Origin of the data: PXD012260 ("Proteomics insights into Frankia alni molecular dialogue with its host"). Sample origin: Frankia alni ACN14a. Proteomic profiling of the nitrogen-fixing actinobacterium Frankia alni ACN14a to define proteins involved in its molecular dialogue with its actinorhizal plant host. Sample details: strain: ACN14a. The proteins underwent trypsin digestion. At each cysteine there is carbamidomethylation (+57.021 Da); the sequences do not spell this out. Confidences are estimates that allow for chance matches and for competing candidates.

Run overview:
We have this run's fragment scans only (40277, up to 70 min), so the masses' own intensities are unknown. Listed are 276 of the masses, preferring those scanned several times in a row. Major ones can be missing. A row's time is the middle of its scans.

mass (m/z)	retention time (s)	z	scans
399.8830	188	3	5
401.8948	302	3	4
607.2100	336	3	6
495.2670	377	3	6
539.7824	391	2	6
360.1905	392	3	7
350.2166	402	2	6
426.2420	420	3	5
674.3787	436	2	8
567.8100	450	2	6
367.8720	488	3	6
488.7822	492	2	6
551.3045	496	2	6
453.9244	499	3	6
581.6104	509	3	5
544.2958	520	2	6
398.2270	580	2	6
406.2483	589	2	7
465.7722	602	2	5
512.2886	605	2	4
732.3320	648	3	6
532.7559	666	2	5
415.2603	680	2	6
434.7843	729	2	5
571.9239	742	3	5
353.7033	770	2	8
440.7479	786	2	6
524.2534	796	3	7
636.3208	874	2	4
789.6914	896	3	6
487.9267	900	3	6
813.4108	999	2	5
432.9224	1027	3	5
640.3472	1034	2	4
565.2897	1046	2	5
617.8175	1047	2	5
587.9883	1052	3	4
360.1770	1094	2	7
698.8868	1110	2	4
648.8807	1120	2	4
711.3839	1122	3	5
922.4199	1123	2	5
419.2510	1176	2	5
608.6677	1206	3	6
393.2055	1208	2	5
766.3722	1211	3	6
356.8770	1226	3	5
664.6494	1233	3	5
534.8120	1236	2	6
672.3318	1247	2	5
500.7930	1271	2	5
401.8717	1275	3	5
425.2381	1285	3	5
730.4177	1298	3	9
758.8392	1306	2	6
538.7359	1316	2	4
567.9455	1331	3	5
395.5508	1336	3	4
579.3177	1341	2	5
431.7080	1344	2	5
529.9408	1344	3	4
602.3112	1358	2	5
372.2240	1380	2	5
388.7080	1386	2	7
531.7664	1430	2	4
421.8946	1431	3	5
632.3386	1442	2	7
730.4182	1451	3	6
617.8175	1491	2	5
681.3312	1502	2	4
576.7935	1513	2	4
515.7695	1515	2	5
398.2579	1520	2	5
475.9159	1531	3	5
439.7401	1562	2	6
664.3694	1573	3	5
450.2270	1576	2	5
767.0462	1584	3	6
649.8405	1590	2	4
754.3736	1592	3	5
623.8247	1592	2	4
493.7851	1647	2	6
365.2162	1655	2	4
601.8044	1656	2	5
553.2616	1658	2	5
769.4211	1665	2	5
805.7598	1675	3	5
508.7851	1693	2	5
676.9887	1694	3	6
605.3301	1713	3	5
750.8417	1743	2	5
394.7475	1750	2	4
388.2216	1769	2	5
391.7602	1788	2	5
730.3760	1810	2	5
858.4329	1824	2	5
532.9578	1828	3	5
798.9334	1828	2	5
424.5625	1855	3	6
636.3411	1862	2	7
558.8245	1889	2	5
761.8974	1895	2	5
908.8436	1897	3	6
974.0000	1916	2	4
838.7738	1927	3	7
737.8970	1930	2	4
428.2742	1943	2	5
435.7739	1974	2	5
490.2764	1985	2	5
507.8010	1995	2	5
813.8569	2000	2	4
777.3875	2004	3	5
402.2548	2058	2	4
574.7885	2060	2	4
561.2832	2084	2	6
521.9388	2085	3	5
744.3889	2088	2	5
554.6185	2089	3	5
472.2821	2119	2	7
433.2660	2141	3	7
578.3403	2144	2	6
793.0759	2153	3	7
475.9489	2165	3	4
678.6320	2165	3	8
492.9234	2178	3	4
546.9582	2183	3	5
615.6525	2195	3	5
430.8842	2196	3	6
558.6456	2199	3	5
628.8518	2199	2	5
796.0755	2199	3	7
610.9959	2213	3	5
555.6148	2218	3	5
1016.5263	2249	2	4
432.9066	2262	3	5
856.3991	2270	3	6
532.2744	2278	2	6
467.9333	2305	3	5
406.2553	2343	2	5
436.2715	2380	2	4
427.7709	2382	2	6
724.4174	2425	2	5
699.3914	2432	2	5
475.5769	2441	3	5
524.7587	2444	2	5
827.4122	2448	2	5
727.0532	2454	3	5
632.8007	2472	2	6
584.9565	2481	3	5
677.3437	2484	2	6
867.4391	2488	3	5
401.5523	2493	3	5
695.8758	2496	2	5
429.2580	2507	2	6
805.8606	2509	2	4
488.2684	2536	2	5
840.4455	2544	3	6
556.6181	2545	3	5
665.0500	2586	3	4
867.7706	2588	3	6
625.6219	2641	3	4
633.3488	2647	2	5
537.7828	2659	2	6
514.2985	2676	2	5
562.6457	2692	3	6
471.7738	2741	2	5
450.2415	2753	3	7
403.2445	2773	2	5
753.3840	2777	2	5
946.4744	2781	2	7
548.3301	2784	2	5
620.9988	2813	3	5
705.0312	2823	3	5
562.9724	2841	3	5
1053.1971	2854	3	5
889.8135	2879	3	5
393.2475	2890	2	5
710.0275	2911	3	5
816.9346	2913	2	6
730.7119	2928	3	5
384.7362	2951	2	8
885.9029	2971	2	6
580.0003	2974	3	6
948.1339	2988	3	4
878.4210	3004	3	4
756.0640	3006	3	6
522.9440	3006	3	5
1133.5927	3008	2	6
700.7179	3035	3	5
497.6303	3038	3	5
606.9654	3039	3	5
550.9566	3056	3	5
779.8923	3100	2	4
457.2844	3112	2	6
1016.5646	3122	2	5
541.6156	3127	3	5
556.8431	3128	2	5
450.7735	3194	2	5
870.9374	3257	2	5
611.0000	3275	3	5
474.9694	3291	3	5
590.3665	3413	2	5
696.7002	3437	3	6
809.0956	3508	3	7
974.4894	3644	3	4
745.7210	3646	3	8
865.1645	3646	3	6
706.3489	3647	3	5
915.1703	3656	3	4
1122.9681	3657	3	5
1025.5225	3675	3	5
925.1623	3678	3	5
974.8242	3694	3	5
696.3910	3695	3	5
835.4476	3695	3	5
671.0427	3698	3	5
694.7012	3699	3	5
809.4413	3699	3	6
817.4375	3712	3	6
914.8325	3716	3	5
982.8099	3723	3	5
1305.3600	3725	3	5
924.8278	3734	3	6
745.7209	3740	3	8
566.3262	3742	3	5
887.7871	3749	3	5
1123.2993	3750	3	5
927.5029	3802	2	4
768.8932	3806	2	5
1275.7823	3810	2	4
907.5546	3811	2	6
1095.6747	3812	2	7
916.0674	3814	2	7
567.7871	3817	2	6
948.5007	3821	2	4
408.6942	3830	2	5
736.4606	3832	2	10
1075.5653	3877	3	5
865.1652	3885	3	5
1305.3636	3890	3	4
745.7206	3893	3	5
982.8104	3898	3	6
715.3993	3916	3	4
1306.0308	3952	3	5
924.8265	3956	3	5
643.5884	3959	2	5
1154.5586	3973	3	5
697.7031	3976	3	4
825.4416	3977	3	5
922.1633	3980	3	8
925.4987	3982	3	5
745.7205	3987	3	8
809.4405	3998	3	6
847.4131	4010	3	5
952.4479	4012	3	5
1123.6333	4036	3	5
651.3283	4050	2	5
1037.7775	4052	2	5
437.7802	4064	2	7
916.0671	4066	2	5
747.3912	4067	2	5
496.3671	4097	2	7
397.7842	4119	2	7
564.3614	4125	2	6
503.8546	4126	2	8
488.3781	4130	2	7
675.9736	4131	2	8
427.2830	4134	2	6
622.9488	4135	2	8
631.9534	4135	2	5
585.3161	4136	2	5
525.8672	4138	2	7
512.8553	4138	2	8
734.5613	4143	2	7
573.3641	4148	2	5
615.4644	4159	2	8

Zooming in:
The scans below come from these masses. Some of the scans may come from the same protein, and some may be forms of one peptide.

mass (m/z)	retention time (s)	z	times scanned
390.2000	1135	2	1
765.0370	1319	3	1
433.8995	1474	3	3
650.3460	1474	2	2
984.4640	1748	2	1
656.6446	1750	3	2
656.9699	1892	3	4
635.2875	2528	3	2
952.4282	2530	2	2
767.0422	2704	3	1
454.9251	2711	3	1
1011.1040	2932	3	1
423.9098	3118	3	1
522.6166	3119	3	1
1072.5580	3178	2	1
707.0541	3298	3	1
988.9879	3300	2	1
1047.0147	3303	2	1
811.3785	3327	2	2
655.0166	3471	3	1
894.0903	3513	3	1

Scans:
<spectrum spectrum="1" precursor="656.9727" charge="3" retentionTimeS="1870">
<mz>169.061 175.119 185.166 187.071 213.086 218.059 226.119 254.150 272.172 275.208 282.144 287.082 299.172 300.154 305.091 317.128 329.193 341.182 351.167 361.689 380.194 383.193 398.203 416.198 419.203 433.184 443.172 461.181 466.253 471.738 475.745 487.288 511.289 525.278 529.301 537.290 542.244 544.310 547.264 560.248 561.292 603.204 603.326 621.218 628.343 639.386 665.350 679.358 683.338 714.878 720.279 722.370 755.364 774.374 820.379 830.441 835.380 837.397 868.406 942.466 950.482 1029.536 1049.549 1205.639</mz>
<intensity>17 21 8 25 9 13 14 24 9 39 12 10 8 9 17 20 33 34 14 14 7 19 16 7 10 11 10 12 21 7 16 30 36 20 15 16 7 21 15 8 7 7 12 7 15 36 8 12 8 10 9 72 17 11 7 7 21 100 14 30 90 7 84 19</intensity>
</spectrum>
Assigned peaks: 175.119 = y1 +R; 272.172 = y2 +P; 329.193 = y3 +G; 466.253 = y4 +H; 537.290 = y5 +A; 665.350 = y6 +Q; 722.370 = y7 +G; 361.689 = y7 2+; 837.397 = y8 +N[Deamidated]; 419.203 = y8 2+; 950.482 = y9 +I; 475.745 = y9 2+; 1049.549 = y10 +V; 525.278 = y10 2+; 1205.639 = y12 +GV; 603.326 = y12 2+; 683.338 = y13 2+ +C; 755.364 = y15 2+ +GS; 835.380 = y16 2+ +C; 187.071 = b2 +EG; 300.154 = b3 +I; 169.061 = b2-H2O; 282.144 = b3-H2O; 218.059 = internal CG; 287.082 = internal CGS-H2O; 305.091 = internal CGS; 317.128 = internal CGV; 416.198 = internal CGVV
What it could be:
1. EGICGSCGVVIN[Deamidated]GQAHGPR 99%
Source protein: Succinate dehydrogenase iron-sulfur protein (sdhB, Q0RE26)

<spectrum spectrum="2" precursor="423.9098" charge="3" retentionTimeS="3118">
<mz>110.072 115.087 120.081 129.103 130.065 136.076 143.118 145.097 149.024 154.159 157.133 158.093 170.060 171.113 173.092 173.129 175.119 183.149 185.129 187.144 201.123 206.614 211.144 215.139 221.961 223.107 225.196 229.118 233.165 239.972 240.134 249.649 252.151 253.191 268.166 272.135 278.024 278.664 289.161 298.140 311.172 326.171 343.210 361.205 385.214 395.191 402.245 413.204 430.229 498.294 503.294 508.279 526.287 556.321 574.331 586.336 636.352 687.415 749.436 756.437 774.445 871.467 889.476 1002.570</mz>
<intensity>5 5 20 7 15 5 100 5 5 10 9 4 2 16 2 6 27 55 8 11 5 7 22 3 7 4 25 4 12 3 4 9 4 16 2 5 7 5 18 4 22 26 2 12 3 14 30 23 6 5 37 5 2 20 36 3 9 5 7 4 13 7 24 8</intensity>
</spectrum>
Assigned peaks: 175.119 = y1 +R; 289.161 = y2 +N; 402.245 = y3 +L; 503.294 = y4 +T; 252.151 = y4 2+; 574.331 = y5 +A; 687.415 = y6 +I; 774.445 = y7 +S; 889.476 = y8 +D; 171.113 = b2 +GI; 268.166 = b3 +P; 158.093 = y1-NH3; 272.135 = y2-NH3; 556.321 = y5-H2O; 278.664 = y5-H2O 2+; 756.437 = y7-H2O; 871.467 = y8-H2O; 143.118 = a2; 145.097 = internal AT-CO; 157.133 = internal IA-CO; 173.092 = internal AT; 173.129 = internal SI-CO; 183.149 = internal IP-CO; 185.129 = internal IA; 187.144 = internal TL-CO; 201.123 = internal SI; 211.144 = internal IP; 215.139 = internal TL; 229.118 = internal LD; 326.171 = internal PLD; 413.204 = internal PLDS; 526.287 = internal PLDSI
What it could be:
1. GIPLDSIATLNR 99%
Source protein: Succinate dehydrogenase iron-sulfur protein (sdhB, Q0RE26)

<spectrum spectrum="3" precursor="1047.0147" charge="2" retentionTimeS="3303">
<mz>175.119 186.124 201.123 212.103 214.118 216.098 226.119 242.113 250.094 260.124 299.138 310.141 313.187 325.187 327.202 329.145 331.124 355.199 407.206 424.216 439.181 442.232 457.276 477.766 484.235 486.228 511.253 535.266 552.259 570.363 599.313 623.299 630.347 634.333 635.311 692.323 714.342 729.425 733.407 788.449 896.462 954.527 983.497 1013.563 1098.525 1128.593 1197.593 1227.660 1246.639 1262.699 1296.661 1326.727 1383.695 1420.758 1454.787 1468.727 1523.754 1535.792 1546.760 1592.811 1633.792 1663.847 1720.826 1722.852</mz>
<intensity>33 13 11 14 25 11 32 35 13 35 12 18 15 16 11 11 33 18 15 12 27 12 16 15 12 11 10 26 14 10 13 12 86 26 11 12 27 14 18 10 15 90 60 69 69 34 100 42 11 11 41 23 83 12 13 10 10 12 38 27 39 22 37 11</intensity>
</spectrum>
Assigned peaks: 175.119 = y1 +R; 407.206 = y3 +TM; 535.266 = y4 +Q; 634.333 = y5 +V; 733.407 = y6 +V; 896.462 = y7 +Y; 983.497 = y8 +S; 1098.525 = y9 +D; 1197.593 = y10 +V; 1296.661 = y11 +V; 1383.695 = y12 +S; 1546.760 = y13 +Y; 1633.792 = y14 +S; 1720.826 = y15 +S; 260.124 = b3 +TGT; 242.113 = b3-H2O; 355.199 = b4-H2O; 442.232 = b5-H2O; 692.323 = b7-H2O; 201.123 = internal LS; 327.202 = internal VVQ
What it could be:
1. TGTLSSYSVVDSYVVQTMR 99%
Source protein: ABC transporter substrate-binding protein (FRAAL1144, Q0RRL1)

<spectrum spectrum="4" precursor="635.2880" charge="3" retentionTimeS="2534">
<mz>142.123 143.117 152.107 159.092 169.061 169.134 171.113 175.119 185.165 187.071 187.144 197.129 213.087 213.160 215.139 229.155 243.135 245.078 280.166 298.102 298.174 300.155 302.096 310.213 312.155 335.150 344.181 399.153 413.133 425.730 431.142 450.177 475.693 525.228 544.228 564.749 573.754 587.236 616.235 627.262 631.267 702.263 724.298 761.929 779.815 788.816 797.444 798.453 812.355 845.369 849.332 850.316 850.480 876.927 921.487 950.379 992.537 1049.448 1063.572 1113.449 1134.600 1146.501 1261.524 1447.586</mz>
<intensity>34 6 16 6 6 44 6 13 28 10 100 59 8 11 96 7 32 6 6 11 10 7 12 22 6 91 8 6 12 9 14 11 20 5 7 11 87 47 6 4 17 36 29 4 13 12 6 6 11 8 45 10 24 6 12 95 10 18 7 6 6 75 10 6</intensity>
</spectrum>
Assigned peaks: 175.119 = y1 +R; 335.150 = y2 +C; 450.177 = y3 +D; 587.236 = y4 +H; 702.263 = y5 +D; 849.332 = y6 +F; 950.379 = y7 +T; 475.693 = y7 2+; 1049.448 = y8 +V; 525.228 = y8 2+; 1146.501 = y9 +P; 573.754 = y9 2+; 1261.524 = y10 +D; 631.267 = y10 2+; 1447.586 = y12 +GE; 724.298 = y12 2+; 788.816 = y13 2+ +E; 845.369 = y14 2+ +L; 215.139 = b2 +LT; 564.749 = y9-H2O 2+; 779.815 = y13-H2O 2+; 197.129 = b2-H2O; 310.213 = b3-H2O; 187.144 = a2; 169.061 = internal EG-H2O; 187.071 = internal EG; 213.087 = internal DP; 243.135 = internal LE; 245.078 = internal ED; 280.166 = internal PVT-H2O; 298.174 = internal PVT; 300.155 = internal LEG; 302.096 = internal GED; 312.155 = internal DPV; 344.181 = internal TLE; 399.153 = internal GEDP; 431.142 = internal EGED
What it could be:
1. LTLEGEDPVTFDHDCR 99%
Source protein: Succinate dehydrogenase iron-sulfur protein (sdhB, Q0RE26)

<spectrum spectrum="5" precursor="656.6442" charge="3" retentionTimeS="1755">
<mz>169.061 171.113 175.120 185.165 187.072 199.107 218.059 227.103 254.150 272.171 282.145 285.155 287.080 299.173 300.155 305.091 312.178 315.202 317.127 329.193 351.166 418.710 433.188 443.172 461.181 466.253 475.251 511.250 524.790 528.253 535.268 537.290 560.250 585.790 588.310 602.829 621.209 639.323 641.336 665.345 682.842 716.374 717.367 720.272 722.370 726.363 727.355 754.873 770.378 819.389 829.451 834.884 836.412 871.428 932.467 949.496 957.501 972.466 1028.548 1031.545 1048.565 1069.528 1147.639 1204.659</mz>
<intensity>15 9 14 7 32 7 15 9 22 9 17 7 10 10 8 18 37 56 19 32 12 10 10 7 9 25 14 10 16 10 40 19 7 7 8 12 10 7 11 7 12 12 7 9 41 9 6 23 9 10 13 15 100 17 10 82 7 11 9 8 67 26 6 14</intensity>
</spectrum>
Compared with scan 1, this peptide measures about 0.99 Da lighter. The peaks in common include that scan's b3, y1, y2, y3, y4, y5, y6 and y7. Moved by the same mass, divided by the ion's charge: scan 1's y8 to 836.412, y8 2+ to 418.710, y9 to 949.496, y9 2+ to 475.251, y10 to 1048.565.
Assigned peaks: 175.120 = y1 +R; 272.171 = y2 +P; 329.193 = y3 +G; 466.253 = y4 +H; 537.290 = y5 +A; 665.345 = y6 +Q; 722.370 = y7 +G; 836.412 = y8 +N; 418.710 = y8 2+; 949.496 = y9 +I; 475.251 = y9 2+; 1048.565 = y10 +V; 524.790 = y10 2+; 1147.639 = y11 +V; 1204.659 = y12 +G; 602.829 = y12 2+; 682.842 = y13 2+ +C; 726.363 = y14 2+ +S; 754.873 = y15 2+ +G; 834.884 = y16 2+ +C; 187.072 = b2 +EG; 300.155 = b3 +I; 819.389 = y8-NH3; 932.467 = y9-NH3; 1031.545 = y10-NH3; 169.061 = b2-H2O; 282.145 = b3-H2O; 171.113 = internal GI; 218.059 = internal CG; 287.080 = internal CGS-H2O; 305.091 = internal CGS; 317.127 = internal CGV
What it could be:
1. EGICGSCGVVINGQAHGPR 99%
Source protein: Succinate dehydrogenase iron-sulfur protein (sdhB, Q0RE26)
Another precursor seems to contribute: GVQAQIQGDQLR (2+, m/z 656.85): 285.155 = b3; 588.310 = y5; 716.374 = y6; 829.451 = y7; 1028.548 = y9

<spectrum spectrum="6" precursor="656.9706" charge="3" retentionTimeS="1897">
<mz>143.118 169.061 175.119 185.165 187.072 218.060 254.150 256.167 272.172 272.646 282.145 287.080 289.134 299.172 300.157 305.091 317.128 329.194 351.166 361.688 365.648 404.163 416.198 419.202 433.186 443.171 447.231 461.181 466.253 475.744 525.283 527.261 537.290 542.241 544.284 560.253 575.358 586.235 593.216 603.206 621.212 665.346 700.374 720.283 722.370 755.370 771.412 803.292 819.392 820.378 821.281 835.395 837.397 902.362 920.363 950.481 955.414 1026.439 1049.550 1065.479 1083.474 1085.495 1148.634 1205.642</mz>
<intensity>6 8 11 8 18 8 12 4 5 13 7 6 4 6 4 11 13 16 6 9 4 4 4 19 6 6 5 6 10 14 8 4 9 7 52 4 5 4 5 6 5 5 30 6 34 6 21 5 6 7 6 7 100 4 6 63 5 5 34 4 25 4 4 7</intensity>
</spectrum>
Same precursor as scan 1 and at about the same time. Shared peaks include scan 1's y8, y8 2+, y9, y9 2+, y10, y10 2+, y12 and y15 2+.
Assigned peaks: 175.119 = y1 +R; 272.172 = y2 +P; 329.194 = y3 +G; 466.253 = y4 +H; 537.290 = y5 +A; 665.346 = y6 +Q; 722.370 = y7 +G; 361.688 = y7 2+; 837.397 = y8 +N[Deamidated]; 419.202 = y8 2+; 950.481 = y9 +I; 475.744 = y9 2+; 1049.550 = y10 +V; 525.283 = y10 2+; 1205.642 = y12 +GV; 755.370 = y15 2+ +GSC; 187.072 = b2 +EG; 300.157 = b3 +I; 920.363 = b9; 820.378 = y8-NH3; 169.061 = b2-H2O; 282.145 = b3-H2O; 586.235 = b6-H2O; 218.060 = internal CG; 256.167 = internal GVV; 287.080 = internal CGS-H2O; 305.091 = internal CGS; 317.128 = internal CGV; 404.163 = internal SCGV; 416.198 = internal CGVV
What it could be:
1. EGICGSCGVVIN[Deamidated]GQAHGPR 99%
Source protein: Succinate dehydrogenase iron-sulfur protein (sdhB, Q0RE26)

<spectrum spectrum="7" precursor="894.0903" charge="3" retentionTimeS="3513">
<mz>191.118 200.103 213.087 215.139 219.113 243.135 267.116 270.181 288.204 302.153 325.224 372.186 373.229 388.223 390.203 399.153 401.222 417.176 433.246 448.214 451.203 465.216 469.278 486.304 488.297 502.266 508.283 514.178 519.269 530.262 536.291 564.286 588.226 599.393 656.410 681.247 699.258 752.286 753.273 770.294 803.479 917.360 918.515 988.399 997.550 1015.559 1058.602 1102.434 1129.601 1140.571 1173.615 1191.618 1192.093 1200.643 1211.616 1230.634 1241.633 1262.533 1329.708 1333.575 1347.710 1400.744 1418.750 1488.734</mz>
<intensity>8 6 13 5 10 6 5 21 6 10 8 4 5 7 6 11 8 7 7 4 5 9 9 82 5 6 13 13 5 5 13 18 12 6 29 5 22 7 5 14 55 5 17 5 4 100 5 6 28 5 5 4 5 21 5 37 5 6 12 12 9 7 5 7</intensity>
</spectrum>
Assigned peaks: 288.204 = y2 +IR; 486.304 = y4 +PT; 599.393 = y5 +I; 656.410 = y6 +G; 803.479 = y7 +F; 1015.559 = y9 +PD; 508.283 = y9 2+; 1129.601 = y10 +N; 1200.643 = y11 +A; 1347.710 = y12 +F; 1418.750 = y13 +A; 270.181 = b3 +VGL; 401.222 = b4 +M; 564.286 = b5 +Y; 1262.533 = b12; 1333.575 = b13 +A; 469.278 = y4-NH3; 997.550 = y9-H2O; 1329.708 = y12-H2O; 1400.744 = y13-H2O; 373.229 = a4; 536.291 = a5; 191.118 = internal AF-CO; 200.103 = internal QA; 213.087 = internal PD; 215.139 = internal TI; 219.113 = internal AF; 302.153 = internal GLM; 399.153 = internal PADD; 417.176 = internal PDFG; 465.216 = internal GLMY; 514.178 = internal PADDD; 530.262 = internal PDFGI
What it could be:
1. VGLMYPADDDGQAFANPDFGIPTIR 90%
Source protein: ABC transporter substrate-binding protein (FRAAL1144, Q0RRL1)

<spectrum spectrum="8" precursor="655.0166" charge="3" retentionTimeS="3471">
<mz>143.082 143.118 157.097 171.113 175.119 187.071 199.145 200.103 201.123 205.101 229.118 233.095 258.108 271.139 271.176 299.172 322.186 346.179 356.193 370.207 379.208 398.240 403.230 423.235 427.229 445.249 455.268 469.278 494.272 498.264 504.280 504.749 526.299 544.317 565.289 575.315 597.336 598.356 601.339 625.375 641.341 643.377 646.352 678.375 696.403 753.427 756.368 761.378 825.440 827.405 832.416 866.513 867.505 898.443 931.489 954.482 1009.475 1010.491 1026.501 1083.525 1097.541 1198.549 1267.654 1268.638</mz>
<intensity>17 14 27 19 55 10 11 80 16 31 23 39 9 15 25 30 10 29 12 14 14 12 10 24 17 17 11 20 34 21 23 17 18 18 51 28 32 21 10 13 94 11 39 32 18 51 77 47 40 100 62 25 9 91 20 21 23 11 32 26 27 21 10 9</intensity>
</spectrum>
Assigned peaks: 175.119 = y1 +R; 322.186 = y2 +F; 423.235 = y3 +T; 494.272 = y4 +A; 641.341 = y5 +F; 756.368 = y6 +D; 827.405 = y7 +A; 898.443 = y8 +A; 1026.501 = y9 +Q; 1097.541 = y10 +A; 1267.654 = y12 +GI; 143.082 = b2 +AA; 200.103 = b3 +G; 299.172 = b4 +V; 427.229 = b5 +Q; 498.264 = b6 +A; 597.336 = b7 +V; 696.403 = b8 +V; 753.427 = b9 +G; 866.513 = b10 +I; 1009.475 = y9-NH3; 504.749 = y9-H2O 2+; 271.176 = a4; 143.118 = internal AV-CO; 157.097 = internal GV; 171.113 = internal AV; 187.071 = internal AD; 199.145 = internal VV; 258.108 = internal AAD; 271.139 = internal AQA; 356.193 = internal AGVQ; 370.207 = internal GIAQ; 398.240 = internal VQAV
What it could be:
1. AAGVQAVVGIAQAADFATFR 99%
Source protein: ABC transporter substrate-binding protein (FRAAL1144, Q0RRL1)

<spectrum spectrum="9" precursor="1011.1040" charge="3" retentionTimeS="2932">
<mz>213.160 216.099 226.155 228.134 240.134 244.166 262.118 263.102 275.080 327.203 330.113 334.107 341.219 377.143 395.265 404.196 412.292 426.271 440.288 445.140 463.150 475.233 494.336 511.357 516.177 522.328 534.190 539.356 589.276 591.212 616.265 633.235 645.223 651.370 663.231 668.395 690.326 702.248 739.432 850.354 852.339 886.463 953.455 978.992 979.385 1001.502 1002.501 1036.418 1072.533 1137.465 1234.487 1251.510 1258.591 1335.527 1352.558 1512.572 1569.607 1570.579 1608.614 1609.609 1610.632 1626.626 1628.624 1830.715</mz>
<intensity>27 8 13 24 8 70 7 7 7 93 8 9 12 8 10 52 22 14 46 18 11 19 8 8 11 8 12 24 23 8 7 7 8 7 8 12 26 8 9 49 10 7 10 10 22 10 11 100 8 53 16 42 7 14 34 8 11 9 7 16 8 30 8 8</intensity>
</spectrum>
Assigned peaks: 244.166 = y2 +PK; 404.196 = y3 +C; 475.233 = y4 +A; 589.276 = y5 +N; 690.326 = y6 +T; 850.354 = y7 +C; 979.385 = y8 +E; 1036.418 = y9 +G; 1137.465 = y10 +T; 1251.510 = y11 +N; 1352.558 = y12 +T; 1512.572 = y13 +C; 1569.607 = y14 +G; 1626.626 = y15 +G; 1830.715 = y17 +GF; 213.160 = b2 +VL; 327.203 = b3 +N; 440.288 = b4 +L; 539.356 = b5 +V; 668.395 = b6 +E; 739.432 = b7 +A; 886.463 = b8 +M[Oxidation]; 1001.502 = b9 +D; 1072.533 = b10 +A; 1258.591 = b12 +EG; 226.155 = y2-H2O; 1234.487 = y11-NH3; 1335.527 = y12-NH3; 1608.614 = y15-H2O; 1609.609 = y15-NH3; 522.328 = b5-NH3; 651.370 = b6-NH3; 412.292 = a4; 511.357 = a5; 216.099 = internal TN; 228.134 = internal LN; 262.118 = internal GFG; 275.080 = internal GGC; 334.107 = internal AM[Oxidation]D; 341.219 = internal LNL; 463.150 = internal EAM[Oxidation]D; 1002.501 = b9 M+1
What it could be:
1. VLNLVEAM[Oxidation]DAEGFGGCTNTGECTNACPK 99%
Source protein: Succinate dehydrogenase iron-sulfur protein (sdhB, Q0RE26)

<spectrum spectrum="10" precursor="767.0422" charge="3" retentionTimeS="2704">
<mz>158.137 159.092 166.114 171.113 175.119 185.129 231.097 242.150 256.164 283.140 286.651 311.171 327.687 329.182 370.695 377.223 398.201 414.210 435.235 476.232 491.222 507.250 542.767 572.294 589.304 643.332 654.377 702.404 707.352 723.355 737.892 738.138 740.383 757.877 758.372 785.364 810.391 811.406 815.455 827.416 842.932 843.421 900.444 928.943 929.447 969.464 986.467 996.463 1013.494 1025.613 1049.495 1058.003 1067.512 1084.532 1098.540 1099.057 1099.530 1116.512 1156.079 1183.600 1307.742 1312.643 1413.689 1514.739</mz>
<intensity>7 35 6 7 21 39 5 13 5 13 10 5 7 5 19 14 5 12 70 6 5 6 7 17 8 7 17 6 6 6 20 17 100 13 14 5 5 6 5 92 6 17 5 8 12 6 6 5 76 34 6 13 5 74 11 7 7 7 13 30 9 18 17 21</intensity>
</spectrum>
Assigned peaks: 175.119 = y1 +R; 435.235 = y3 +PY; 572.294 = y4 +H; 286.651 = y4 2+; 643.332 = y5 +A; 740.383 = y6 +P; 370.695 = y6 2+; 827.416 = y7 +S; 414.210 = y7 2+; 1013.494 = y8 +W; 507.250 = y8 2+; 1084.532 = y9 +A; 542.767 = y9 2+; 1183.600 = y10 +V; 1312.643 = y11 +E; 1413.689 = y12 +T; 707.352 = y12 2+; 1514.739 = y13 +T; 757.877 = y13 2+; 842.932 = y15 2+ +GL; 900.444 = y16 2+ +D; 928.943 = y17 2+ +G; 1058.003 = y20 2+ +GSN; 185.129 = b2 +AL; 242.150 = b3 +G; 329.182 = b4 +S; 1116.512 = b12; 723.355 = y6-NH3; 810.391 = y7-NH3; 996.463 = y8-NH3; 1067.512 = y9-NH3; 1049.495 = y20-NH3 2+; 311.171 = b4-H2O; 969.464 = b11-H2O; 171.113 = internal LG; 231.097 = internal TE; 159.092 = Imm-W; 758.372 = y13 2+ M+1; 929.447 = y17 2+ M+1
What it could be:
1. ALGSNGDGLTTEVAWSPAHPYR 99%
Source protein: ABC transporter substrate-binding protein (FRAAL1144, Q0RRL1)

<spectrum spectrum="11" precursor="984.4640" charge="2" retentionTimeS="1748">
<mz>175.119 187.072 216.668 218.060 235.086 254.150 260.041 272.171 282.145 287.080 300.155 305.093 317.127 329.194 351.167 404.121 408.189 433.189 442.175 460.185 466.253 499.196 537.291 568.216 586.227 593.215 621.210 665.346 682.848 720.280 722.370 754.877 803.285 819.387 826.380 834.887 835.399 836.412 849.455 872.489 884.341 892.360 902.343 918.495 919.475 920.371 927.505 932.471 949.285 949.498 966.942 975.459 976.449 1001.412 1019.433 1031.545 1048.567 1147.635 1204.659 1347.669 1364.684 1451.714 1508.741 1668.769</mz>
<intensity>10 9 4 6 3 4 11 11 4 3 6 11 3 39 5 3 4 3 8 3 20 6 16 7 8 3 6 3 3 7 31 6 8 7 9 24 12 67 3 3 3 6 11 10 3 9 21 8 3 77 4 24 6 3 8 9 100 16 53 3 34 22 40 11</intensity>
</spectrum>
Same neutral mass as scan 5, in a different charge state and at about the same time. Shared peaks include that scan's y8, y9, y10, y11, y12, y13 2+, y15 2+ and y16 2+.
Assigned peaks: 175.119 = y1 +R; 272.171 = y2 +P; 329.194 = y3 +G; 466.253 = y4 +H; 537.291 = y5 +A; 665.346 = y6 +Q; 722.370 = y7 +G; 836.412 = y8 +N; 949.498 = y9 +I; 1048.567 = y10 +V; 1147.635 = y11 +V; 1204.659 = y12 +G; 1364.684 = y13 +C; 682.848 = y13 2+; 1451.714 = y14 +S; 1508.741 = y15 +G; 754.877 = y15 2+; 1668.769 = y16 +C; 834.887 = y16 2+; 187.072 = b2 +EG; 300.155 = b3 +I; 460.185 = b4 +C; 920.371 = b9; 1019.433 = b10 +V; 819.387 = y8-NH3; 932.471 = y9-NH3; 1031.545 = y10-NH3; 1347.669 = y13-NH3; 826.380 = y16-NH3 2+; 282.145 = b3-H2O; 442.175 = b4-H2O; 499.196 = b5-H2O; 586.227 = b6-H2O; 803.285 = b8-H2O; 902.343 = b9-H2O; 1001.412 = b10-H2O; 892.360 = a9; 975.459 = prec-H2O 2+; 218.060 = internal CG; 287.080 = internal CGS-H2O; 305.093 = internal CGS; 317.127 = internal CGV
What it could be:
1. EGICGSCGVVINGQAHGPR 99%
Source protein: Succinate dehydrogenase iron-sulfur protein (sdhB, Q0RE26)

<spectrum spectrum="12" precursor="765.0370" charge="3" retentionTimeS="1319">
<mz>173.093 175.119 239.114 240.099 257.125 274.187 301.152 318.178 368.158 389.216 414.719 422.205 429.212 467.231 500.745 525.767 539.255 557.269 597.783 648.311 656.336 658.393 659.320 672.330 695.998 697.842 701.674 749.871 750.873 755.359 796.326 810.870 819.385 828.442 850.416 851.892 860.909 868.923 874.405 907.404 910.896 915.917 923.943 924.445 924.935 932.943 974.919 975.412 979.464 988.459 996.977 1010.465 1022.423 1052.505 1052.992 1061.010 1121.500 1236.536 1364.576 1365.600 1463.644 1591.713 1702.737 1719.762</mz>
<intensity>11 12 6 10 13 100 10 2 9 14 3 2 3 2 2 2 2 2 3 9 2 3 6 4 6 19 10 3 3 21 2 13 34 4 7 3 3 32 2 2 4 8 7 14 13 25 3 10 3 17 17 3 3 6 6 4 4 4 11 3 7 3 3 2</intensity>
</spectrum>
Assigned peaks: 175.119 = y1 +R; 274.187 = y2 +V; 924.445 = y8; 1052.505 = y10 +GA; 988.459 = y19 2+; 318.178 = b3 +FGL; 389.216 = b4 +A; 1010.465 = b20 2+; 810.870 = y16-H2O 2+; 979.464 = y19-H2O 2+
What it could be:
1. FGLAEHTGDEALGAAAM[Oxidation]VDFVR 25%
Source protein: Uncharacterized protein (FRAAL2671, Q0RMD4), if the peptide is right

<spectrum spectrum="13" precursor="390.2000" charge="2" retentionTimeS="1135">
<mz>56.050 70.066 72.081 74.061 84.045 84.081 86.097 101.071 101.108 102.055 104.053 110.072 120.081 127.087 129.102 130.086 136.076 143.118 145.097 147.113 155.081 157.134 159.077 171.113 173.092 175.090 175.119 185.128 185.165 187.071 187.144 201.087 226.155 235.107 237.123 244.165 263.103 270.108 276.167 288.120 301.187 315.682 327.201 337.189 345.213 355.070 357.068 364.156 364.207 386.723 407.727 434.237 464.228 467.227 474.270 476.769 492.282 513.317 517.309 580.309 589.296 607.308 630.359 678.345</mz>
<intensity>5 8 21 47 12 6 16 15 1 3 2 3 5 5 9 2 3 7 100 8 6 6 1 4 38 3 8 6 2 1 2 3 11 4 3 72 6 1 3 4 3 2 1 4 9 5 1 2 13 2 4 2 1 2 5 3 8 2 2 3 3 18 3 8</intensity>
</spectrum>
Assigned peaks: 147.113 = y1 +K; 244.165 = y2 +P; 345.213 = y3 +T; 492.282 = y4 +F; 607.308 = y5 +D; 678.345 = y6 +A; 173.092 = b2 +TA; 288.120 = b3 +D; 129.102 = y1-H2O; 130.086 = y1-NH3; 226.155 = y2-H2O; 327.201 = y3-H2O; 474.270 = y4-H2O; 589.296 = y5-H2O; 155.081 = b2-H2O; 270.108 = b3-H2O; 74.061 = a1; 145.097 = a2; 159.077 = internal AD-CO; 187.071 = internal AD; 235.107 = internal DF-CO; 263.103 = internal DF; 70.066 = Imm-P; 84.081 = Imm-K-NH3; 101.108 = Imm-K; 120.081 = Imm-F
What it could be:
1. TADFTPK 99%
Source protein: ABC transporter substrate-binding protein (FRAAL1144, Q0RRL1)

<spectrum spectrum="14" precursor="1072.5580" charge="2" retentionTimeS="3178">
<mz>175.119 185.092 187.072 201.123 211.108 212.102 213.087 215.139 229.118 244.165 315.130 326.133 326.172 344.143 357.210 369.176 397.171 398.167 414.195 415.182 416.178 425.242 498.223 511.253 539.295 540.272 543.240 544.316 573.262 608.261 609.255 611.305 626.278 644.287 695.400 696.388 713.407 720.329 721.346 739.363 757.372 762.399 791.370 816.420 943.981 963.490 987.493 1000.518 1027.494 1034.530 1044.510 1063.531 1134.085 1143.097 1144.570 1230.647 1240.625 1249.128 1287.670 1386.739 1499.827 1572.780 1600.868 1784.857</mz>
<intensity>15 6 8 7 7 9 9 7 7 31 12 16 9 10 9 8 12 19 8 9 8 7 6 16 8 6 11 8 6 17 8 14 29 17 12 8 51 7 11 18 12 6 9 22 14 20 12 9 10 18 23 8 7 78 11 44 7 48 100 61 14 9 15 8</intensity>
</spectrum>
Assigned peaks: 244.165 = y2 +PK; 816.420 = y8; 963.490 = y9 +F; 1034.530 = y10 +A; 1230.647 = y12 +PV; 1287.670 = y13 +G; 1386.739 = y14 +V; 1499.827 = y15 +I; 1600.868 = y16 +T; 229.118 = b2 +EV; 344.143 = b3 +D; 415.182 = b4 +A; 543.240 = b5 +Q; 644.287 = b6 +T; 757.372 = b7 +I; 211.108 = b2-H2O; 326.133 = b3-H2O; 397.171 = b4-H2O; 626.278 = b6-H2O; 739.363 = b7-H2O; 201.123 = a2; 187.072 = internal DA; 215.139 = internal TI; 315.130 = internal DAQ; 414.195 = internal VDAQ; 416.178 = internal DAQT
What it could be:
1. EVDAQTIVGPVAFGSQSNVPK at M+1 99%
Source protein: ABC transporter substrate-binding protein (FRAAL1144, Q0RRL1)

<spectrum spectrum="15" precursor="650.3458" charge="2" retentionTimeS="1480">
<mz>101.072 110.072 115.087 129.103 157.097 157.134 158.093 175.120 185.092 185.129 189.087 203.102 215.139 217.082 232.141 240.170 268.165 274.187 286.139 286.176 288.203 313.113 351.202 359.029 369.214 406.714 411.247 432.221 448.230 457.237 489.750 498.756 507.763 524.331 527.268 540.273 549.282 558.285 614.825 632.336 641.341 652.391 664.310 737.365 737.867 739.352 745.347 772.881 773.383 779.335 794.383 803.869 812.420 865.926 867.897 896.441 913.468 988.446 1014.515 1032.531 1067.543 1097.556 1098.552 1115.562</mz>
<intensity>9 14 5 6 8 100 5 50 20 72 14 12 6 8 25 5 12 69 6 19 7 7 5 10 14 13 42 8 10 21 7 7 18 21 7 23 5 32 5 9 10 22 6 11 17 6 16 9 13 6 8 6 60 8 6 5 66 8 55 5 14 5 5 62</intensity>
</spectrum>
Assigned peaks: 175.120 = y1 +R; 274.187 = y2 +V; 411.247 = y3 +H; 524.331 = y4 +L; 652.391 = y5 +Q; 812.420 = y6 +C; 406.714 = y6 2+; 913.468 = y7 +T; 457.237 = y7 2+; 1014.515 = y8 +T; 507.763 = y8 2+; 1115.562 = y9 +T; 558.285 = y9 2+; 614.825 = y10 2+ +L; 185.129 = b2 +AL; 286.176 = b3 +T; 158.093 = y1-NH3; 896.441 = y7-NH3; 448.230 = y7-H2O 2+; 498.756 = y8-H2O 2+; 1097.556 = y9-H2O; 549.282 = y9-H2O 2+; 268.165 = b3-H2O; 369.214 = b4-H2O; 157.134 = a2; 641.341 = prec-H2O 2+; 185.092 = internal TT-H2O; 203.102 = internal TT; 215.139 = internal LT; 101.072 = Imm-Q; 110.072 = Imm-H; 1098.552 = y9-H2O M+1
What it could be:
1. ALTTTCQLHVR 99%
Source protein: Succinate dehydrogenase iron-sulfur protein (sdhB, Q0RE26)

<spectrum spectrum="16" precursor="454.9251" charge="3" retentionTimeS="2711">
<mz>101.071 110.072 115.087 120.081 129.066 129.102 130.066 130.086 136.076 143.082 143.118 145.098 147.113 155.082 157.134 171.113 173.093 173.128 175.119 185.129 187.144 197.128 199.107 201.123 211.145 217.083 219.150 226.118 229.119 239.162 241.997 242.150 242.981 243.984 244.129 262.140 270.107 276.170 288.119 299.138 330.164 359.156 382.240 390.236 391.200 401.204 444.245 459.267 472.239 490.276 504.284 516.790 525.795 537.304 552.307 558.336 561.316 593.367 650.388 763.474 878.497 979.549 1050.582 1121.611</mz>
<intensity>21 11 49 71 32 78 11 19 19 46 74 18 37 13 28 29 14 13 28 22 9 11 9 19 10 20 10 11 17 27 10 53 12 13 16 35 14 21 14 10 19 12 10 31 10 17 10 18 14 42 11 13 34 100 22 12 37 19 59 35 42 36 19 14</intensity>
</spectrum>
Assigned peaks: 147.113 = y1 +K; 262.140 = y2 +D; 390.236 = y3 +K; 537.304 = y4 +F; 650.388 = y5 +I; 763.474 = y6 +L; 382.240 = y6 2+; 878.497 = y7 +D; 979.549 = y8 +T; 490.276 = y8 2+; 1050.582 = y9 +A; 525.795 = y9 2+; 1121.611 = y10 +A; 561.316 = y10 2+; 129.066 = b2 +AG; 242.150 = b3 +I; 129.102 = y1-H2O; 130.086 = y1-NH3; 244.129 = y2-H2O; 516.790 = y9-H2O 2+; 552.307 = y10-H2O 2+; 101.071 = a2; 115.087 = internal AA-CO; 143.082 = internal AA; 143.118 = internal GI-CO; 145.098 = internal AT-CO; 155.082 = internal AT-H2O; 157.134 = internal IA-CO; 171.113 = internal GI; 173.093 = internal AT; 185.129 = internal IA; 201.123 = internal DL-CO; 217.083 = internal TD; 229.119 = internal DL; 270.107 = internal ATD-H2O; 276.170 = internal FK; 288.119 = internal ATD; 330.164 = internal TDL; 359.156 = internal AATD; 391.200 = internal FKD; 401.204 = internal ATDL; 504.284 = internal IFKD; 120.081 = Imm-F
What it could be:
1. AGIAATDLIFKDK 99%
Source protein: ABC transporter substrate-binding protein (FRAAL1144, Q0RRL1)

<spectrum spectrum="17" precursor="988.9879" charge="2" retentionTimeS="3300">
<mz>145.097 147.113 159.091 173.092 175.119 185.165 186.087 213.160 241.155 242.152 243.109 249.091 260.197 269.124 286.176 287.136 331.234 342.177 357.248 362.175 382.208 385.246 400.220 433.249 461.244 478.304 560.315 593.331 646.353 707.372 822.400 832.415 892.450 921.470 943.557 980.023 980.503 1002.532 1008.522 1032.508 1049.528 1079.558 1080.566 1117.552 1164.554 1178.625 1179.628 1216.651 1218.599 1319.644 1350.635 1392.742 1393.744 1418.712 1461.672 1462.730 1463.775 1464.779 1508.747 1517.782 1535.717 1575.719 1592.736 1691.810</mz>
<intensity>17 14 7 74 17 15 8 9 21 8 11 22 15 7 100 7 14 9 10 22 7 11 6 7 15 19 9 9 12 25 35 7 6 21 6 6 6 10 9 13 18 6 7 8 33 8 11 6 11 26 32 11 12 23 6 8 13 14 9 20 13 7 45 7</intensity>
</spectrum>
Assigned peaks: 147.113 = y1 +K; 260.197 = y2 +L; 331.234 = y3 +A; 478.304 = y4 +F; 593.331 = y5 +D; 707.372 = y6 +N; 822.400 = y7 +D; 921.470 = y8 +V; 1049.528 = y9 +Q; 1164.554 = y10 +D; 1350.635 = y11 +W; 1535.717 = y13 +GQ; 1592.736 = y14 +G; 1691.810 = y15 +V; 173.092 = b2 +TA; 286.176 = b3 +L; 385.246 = b4 +V; 1032.508 = y9-NH3; 1461.672 = y12-NH3; 1575.719 = y14-NH3; 145.097 = a2; 357.248 = a4; 185.165 = internal LV-CO; 186.087 = internal GQ; 213.160 = internal LV; 243.109 = internal GGQ; 342.177 = internal VGGQ; 159.091 = Imm-W
What it could be:
1. TALVGGQWDQVDNDFALK 99%
Source protein: ABC transporter substrate-binding protein (FRAAL1144, Q0RRL1)

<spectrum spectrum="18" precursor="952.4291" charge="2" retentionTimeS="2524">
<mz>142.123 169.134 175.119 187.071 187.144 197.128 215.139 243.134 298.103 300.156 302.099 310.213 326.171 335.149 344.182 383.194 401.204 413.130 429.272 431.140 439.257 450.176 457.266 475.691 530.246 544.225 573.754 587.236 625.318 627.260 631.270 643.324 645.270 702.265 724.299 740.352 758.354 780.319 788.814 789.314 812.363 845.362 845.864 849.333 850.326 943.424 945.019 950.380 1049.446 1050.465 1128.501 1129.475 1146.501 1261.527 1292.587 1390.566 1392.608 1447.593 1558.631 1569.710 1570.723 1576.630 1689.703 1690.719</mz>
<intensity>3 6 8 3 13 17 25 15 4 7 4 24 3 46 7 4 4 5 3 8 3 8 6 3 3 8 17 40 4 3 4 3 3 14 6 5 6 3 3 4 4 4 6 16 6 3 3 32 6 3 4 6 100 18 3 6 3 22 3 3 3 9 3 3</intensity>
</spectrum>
The same neutral mass as scan 4, in a different charge state and at about the same time. Shared peaks include scan 4's y9, y9 2+, y10, y10 2+, y12, y12 2+, y13 2+ and y14 2+.
Assigned peaks: 175.119 = y1 +R; 335.149 = y2 +C; 450.176 = y3 +D; 587.236 = y4 +H; 702.265 = y5 +D; 849.333 = y6 +F; 950.380 = y7 +T; 1049.446 = y8 +V; 1146.501 = y9 +P; 573.754 = y9 2+; 1261.527 = y10 +D; 631.270 = y10 2+; 1390.566 = y11 +E; 1447.593 = y12 +G; 724.299 = y12 2+; 1576.630 = y13 +E; 788.814 = y13 2+; 1689.703 = y14 +L; 845.362 = y14 2+; 215.139 = b2 +LT; 457.266 = b4 +LE; 643.324 = b6 +GE; 758.354 = b7 +D; 1569.710 = b14; 1128.501 = y9-H2O; 1129.475 = y9-NH3; 1558.631 = y13-H2O; 197.128 = b2-H2O; 310.213 = b3-H2O; 439.257 = b4-H2O; 625.318 = b6-H2O; 740.352 = b7-H2O; 187.144 = a2; 429.272 = a4; 943.424 = prec-H2O 2+; 187.071 = internal EG; 243.134 = internal LE; 300.156 = internal LEG; 302.099 = internal GED; 326.171 = internal TLE-H2O; 344.182 = internal TLE; 401.204 = internal TLEG; 431.140 = internal EGED; 789.314 = y13 2+ M+1; 845.864 = y14 2+ M+1; 1570.723 = b14 M+1; 1690.719 = y14 M+1
What it could be:
1. LTLEGEDPVTFDHDCR 99%
Source protein: Succinate dehydrogenase iron-sulfur protein (sdhB, Q0RE26)

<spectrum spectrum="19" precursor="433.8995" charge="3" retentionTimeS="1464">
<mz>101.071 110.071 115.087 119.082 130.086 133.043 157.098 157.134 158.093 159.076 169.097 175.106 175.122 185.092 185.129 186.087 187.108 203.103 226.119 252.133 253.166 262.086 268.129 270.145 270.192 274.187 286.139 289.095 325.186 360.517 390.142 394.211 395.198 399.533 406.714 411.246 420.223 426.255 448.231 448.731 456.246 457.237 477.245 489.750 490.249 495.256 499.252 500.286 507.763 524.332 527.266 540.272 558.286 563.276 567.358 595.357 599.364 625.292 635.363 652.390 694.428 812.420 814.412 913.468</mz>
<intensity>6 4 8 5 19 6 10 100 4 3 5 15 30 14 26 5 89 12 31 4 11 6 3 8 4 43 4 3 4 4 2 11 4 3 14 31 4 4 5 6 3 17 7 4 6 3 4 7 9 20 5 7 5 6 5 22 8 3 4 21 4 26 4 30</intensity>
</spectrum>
Same neutral mass as scan 15, in a different charge state and at about the same time. Recurring here: scan 15's y4, y5, y6, y6 2+, y7, y7 2+, y8 2+ and y9 2+.
Assigned peaks: 175.122 = y1 +R; 274.187 = y2 +V; 411.246 = y3 +H; 524.332 = y4 +L; 652.390 = y5 +Q; 812.420 = y6 +C; 406.714 = y6 2+; 913.468 = y7 +T; 457.237 = y7 2+; 507.763 = y8 2+ +T; 558.286 = y9 2+ +T; 185.129 = b2 +AL; 158.093 = y1-NH3; 635.363 = y5-NH3; 448.231 = y7-H2O 2+; 499.252 = y8-NH3 2+; 157.134 = a2; 175.106 = internal TT-CO; 185.092 = internal TT-H2O; 203.103 = internal TT; 262.086 = internal TC; 289.095 = internal CQ; 390.142 = internal TCQ; 101.071 = Imm-Q; 110.071 = Imm-H; 133.043 = Imm-C(cam)
What it could be:
1. ALTTTCQLHVR 99%
Source protein: Succinate dehydrogenase iron-sulfur protein (sdhB, Q0RE26)

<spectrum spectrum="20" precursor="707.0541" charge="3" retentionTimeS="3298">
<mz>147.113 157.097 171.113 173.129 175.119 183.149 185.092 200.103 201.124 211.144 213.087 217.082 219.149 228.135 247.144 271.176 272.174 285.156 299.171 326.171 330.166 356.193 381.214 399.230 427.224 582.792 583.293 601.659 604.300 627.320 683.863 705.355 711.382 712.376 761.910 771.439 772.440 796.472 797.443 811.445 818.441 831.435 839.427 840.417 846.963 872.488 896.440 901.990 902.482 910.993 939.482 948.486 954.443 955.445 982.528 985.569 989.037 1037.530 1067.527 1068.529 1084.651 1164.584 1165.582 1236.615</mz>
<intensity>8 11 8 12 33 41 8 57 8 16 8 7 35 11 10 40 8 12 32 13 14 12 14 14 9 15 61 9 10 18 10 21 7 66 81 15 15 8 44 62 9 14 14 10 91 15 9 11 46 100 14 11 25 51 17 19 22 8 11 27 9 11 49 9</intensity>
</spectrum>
Compared with scan 8, this peptide measures about 156.11 Da heavier. The peaks in common include scan 8's b3, b4 and y1. Shifted by that mass: scan 8's y5 to 797.443 (y6 here).
Assigned peaks: 175.119 = y1 +R; 797.443 = y6; 627.320 = y11 2+; 683.863 = y12 2+ +I; 712.376 = y13 2+ +G; 761.910 = y14 2+ +V; 811.445 = y15 2+ +V; 846.963 = y16 2+ +A; 910.993 = y17 2+ +Q; 989.037 = y19 2+ +GV; 200.103 = b3 +AAG; 299.171 = b4 +V; 1164.584 = y10-H2O; 1165.582 = y10-NH3; 583.293 = y10-NH3 2+; 1236.615 = y11-NH3; 901.990 = y17-H2O 2+; 902.482 = y17-NH3 2+; 271.176 = a4; 157.097 = internal GV; 171.113 = internal AV; 228.135 = internal VQ; 285.156 = internal GVQ; 356.193 = internal AGVQ
What it could be:
1. AAGVQAVVGIAQAADFATFRR 99%
Source protein: ABC transporter substrate-binding protein (FRAAL1144, Q0RRL1)

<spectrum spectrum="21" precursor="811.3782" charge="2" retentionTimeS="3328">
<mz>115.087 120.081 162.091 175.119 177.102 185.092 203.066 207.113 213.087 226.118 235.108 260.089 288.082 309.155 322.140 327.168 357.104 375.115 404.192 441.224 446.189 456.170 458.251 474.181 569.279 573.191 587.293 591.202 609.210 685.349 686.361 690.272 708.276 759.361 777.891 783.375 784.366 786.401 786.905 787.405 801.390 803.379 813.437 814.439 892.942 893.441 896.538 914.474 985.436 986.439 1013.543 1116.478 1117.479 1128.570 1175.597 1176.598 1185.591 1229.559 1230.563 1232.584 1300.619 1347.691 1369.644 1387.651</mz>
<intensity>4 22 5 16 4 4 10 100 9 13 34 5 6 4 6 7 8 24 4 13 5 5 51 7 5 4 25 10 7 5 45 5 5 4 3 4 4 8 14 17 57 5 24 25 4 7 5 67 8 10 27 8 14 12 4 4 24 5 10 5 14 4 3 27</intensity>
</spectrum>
Assigned peaks: 175.119 = y1 +R; 458.251 = y3 +PW; 587.293 = y4 +E; 686.361 = y5 +V; 801.390 = y6 +D; 914.474 = y7 +I; 1013.543 = y8 +V; 1128.570 = y9 +D; 1185.591 = y10 +G; 1300.619 = y11 +D; 1387.651 = y12 +S; 235.108 = b2 +SF; 322.140 = b3 +S; 609.210 = b6 +DGD; 441.224 = y3-NH3; 569.279 = y4-H2O; 783.375 = y6-H2O; 784.366 = y6-NH3; 1369.644 = y12-H2O; 591.202 = b6-H2O; 690.272 = b7-H2O; 207.113 = a2; 203.066 = internal SD; 260.089 = internal SDG; 288.082 = internal DGD; 375.115 = internal SDGD; 120.081 = Imm-F
What it could be:
1. SFSDGDVIDVEPWR 99%
Source protein: Succinate dehydrogenase iron-sulfur protein (sdhB, Q0RE26)

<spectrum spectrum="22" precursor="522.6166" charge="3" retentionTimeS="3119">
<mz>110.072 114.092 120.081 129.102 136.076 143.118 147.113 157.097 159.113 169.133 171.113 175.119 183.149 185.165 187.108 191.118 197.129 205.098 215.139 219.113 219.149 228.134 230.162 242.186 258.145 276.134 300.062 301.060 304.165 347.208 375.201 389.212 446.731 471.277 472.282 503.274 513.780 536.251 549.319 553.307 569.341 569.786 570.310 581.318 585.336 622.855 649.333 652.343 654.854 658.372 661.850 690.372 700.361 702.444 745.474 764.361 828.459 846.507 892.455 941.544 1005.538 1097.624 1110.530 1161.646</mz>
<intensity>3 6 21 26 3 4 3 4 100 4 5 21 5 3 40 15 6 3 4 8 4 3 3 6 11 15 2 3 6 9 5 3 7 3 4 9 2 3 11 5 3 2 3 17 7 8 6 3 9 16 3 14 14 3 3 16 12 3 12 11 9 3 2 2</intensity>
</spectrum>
Assigned peaks: 175.119 = y1 +R; 389.212 = y3 +VD; 536.251 = y4 +M[Oxidation]; 649.333 = y5 +L; 764.361 = y6 +D; 892.455 = y7 +K; 446.731 = y7 2+; 1005.538 = y8 +L; 503.274 = y8 2+; 581.318 = y10 2+ +GV; 654.854 = y11 2+ +F; 690.372 = y12 2+ +A; 187.108 = b2 +SV; 258.145 = b3 +A; 585.336 = y5-CH4SO; 700.361 = y6-CH4SO; 828.459 = y7-CH4SO; 941.544 = y8-CH4SO; 471.277 = y8-CH4SO 2+; 549.319 = y10-CH4SO 2+; 622.855 = y11-CH4SO 2+; 658.372 = y12-CH4SO 2+; 159.113 = a2; 129.102 = internal GV-CO; 143.118 = internal VA-CO; 157.097 = internal GV; 171.113 = internal VA; 191.118 = internal AF-CO; 205.098 = internal FG; 219.113 = internal AF; 242.186 = internal LK; 276.134 = internal AFG; 304.165 = internal FGV; 375.201 = internal VAFG; 120.081 = Imm-F
What it could be:
1. SVAFGVLKDLM[Oxidation]VDR 99%
Source protein: Succinate dehydrogenase iron-sulfur protein (sdhB, Q0RE26)

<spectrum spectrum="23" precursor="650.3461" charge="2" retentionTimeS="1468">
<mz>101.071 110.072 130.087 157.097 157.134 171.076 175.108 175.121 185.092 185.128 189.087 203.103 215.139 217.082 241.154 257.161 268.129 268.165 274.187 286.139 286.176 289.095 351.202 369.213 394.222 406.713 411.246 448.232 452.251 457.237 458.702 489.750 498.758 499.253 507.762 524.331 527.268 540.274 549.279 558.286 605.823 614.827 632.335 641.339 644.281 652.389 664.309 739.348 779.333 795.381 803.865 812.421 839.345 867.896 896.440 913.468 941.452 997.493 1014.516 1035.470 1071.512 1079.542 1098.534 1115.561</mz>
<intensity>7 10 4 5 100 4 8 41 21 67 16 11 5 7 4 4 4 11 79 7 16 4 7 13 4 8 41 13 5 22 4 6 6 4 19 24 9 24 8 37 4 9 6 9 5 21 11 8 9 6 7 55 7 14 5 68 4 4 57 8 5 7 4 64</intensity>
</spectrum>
Same precursor as scan 15 and at about the same time. Shared peaks include scan 15's y6 2+, y7, y7 2+, y8, y8 2+, y9, y9 2+ and y10 2+.
Assigned peaks: 175.121 = y1 +R; 274.187 = y2 +V; 411.246 = y3 +H; 524.331 = y4 +L; 652.389 = y5 +Q; 812.421 = y6 +C; 406.713 = y6 2+; 913.468 = y7 +T; 457.237 = y7 2+; 1014.516 = y8 +T; 507.762 = y8 2+; 1115.561 = y9 +T; 558.286 = y9 2+; 614.827 = y10 2+ +L; 185.128 = b2 +AL; 286.176 = b3 +T; 257.161 = y2-NH3; 394.222 = y3-NH3; 896.440 = y7-NH3; 448.232 = y7-H2O 2+; 997.493 = y8-NH3; 498.758 = y8-H2O 2+; 499.253 = y8-NH3 2+; 1098.534 = y9-NH3; 549.279 = y9-H2O 2+; 605.823 = y10-H2O 2+; 268.165 = b3-H2O; 369.213 = b4-H2O; 157.134 = a2; 641.339 = prec-H2O 2+; 175.108 = internal TT-CO; 185.092 = internal TT-H2O; 203.103 = internal TT; 215.139 = internal LT; 289.095 = internal CQ; 101.071 = Imm-Q; 110.072 = Imm-H
What it could be:
1. ALTTTCQLHVR 99%
Source protein: Succinate dehydrogenase iron-sulfur protein (sdhB, Q0RE26)

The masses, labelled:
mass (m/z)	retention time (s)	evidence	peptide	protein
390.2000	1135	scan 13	TADFTPK	ABC transporter substrate-binding protein (Q0RRL1)
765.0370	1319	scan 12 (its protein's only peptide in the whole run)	FGLAEHTGDEALGAAAM[Oxidation]VDFVR (only a guess)	Uncharacterized protein (Q0RMD4), if the peptide is right (rests on one peptide)
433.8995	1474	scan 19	ALTTTCQLHVR	sdhB
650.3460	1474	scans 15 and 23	ALTTTCQLHVR	sdhB
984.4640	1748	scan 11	EGICGSCGVVINGQAHGPR	sdhB
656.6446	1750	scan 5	EGICGSCGVVINGQAHGPR	sdhB
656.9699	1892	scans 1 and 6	EGICGSCGVVIN[Deamidated]GQAHGPR	sdhB
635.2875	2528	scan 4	LTLEGEDPVTFDHDCR	sdhB
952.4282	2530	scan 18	LTLEGEDPVTFDHDCR	sdhB
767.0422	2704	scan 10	ALGSNGDGLTTEVAWSPAHPYR	ABC transporter substrate-binding protein (Q0RRL1)
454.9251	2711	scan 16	AGIAATDLIFKDK	ABC transporter substrate-binding protein (Q0RRL1)
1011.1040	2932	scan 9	VLNLVEAM[Oxidation]DAEGFGGCTNTGECTNACPK	sdhB
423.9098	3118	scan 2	GIPLDSIATLNR	sdhB
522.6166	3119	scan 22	SVAFGVLKDLM[Oxidation]VDR	sdhB
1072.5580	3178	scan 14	EVDAQTIVGPVAFGSQSNVPK at M+1	ABC transporter substrate-binding protein (Q0RRL1)
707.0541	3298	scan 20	AAGVQAVVGIAQAADFATFRR	ABC transporter substrate-binding protein (Q0RRL1)
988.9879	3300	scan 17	TALVGGQWDQVDNDFALK	ABC transporter substrate-binding protein (Q0RRL1)
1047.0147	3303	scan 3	TGTLSSYSVVDSYVVQTMR	ABC transporter substrate-binding protein (Q0RRL1)
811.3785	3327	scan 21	SFSDGDVIDVEPWR	sdhB
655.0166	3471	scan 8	AAGVQAVVGIAQAADFATFR	ABC transporter substrate-binding protein (Q0RRL1)
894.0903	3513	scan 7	VGLMYPADDDGQAFANPDFGIPTIR	ABC transporter substrate-binding protein (Q0RRL1)

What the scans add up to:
- Scans 1, 2, 4, 5, 6, 9, 11, 15, 18, 19, 21, 22 and 23: 7 peptides of Succinate dehydrogenase iron-sulfur protein (sdhB, Q0RE26). These scans cover residues 44-117 and 199-238 of its 248 residues.
- Scans 3, 7, 8, 10, 13, 14, 16, 17 and 20: 9 peptides of ABC transporter substrate-binding protein (FRAAL1144, Q0RRL1). These scans cover residues 26-44, 74-86, 164-188, 218-238, 242-248, 264-285, 343-363 and 368-385 of its 408 residues.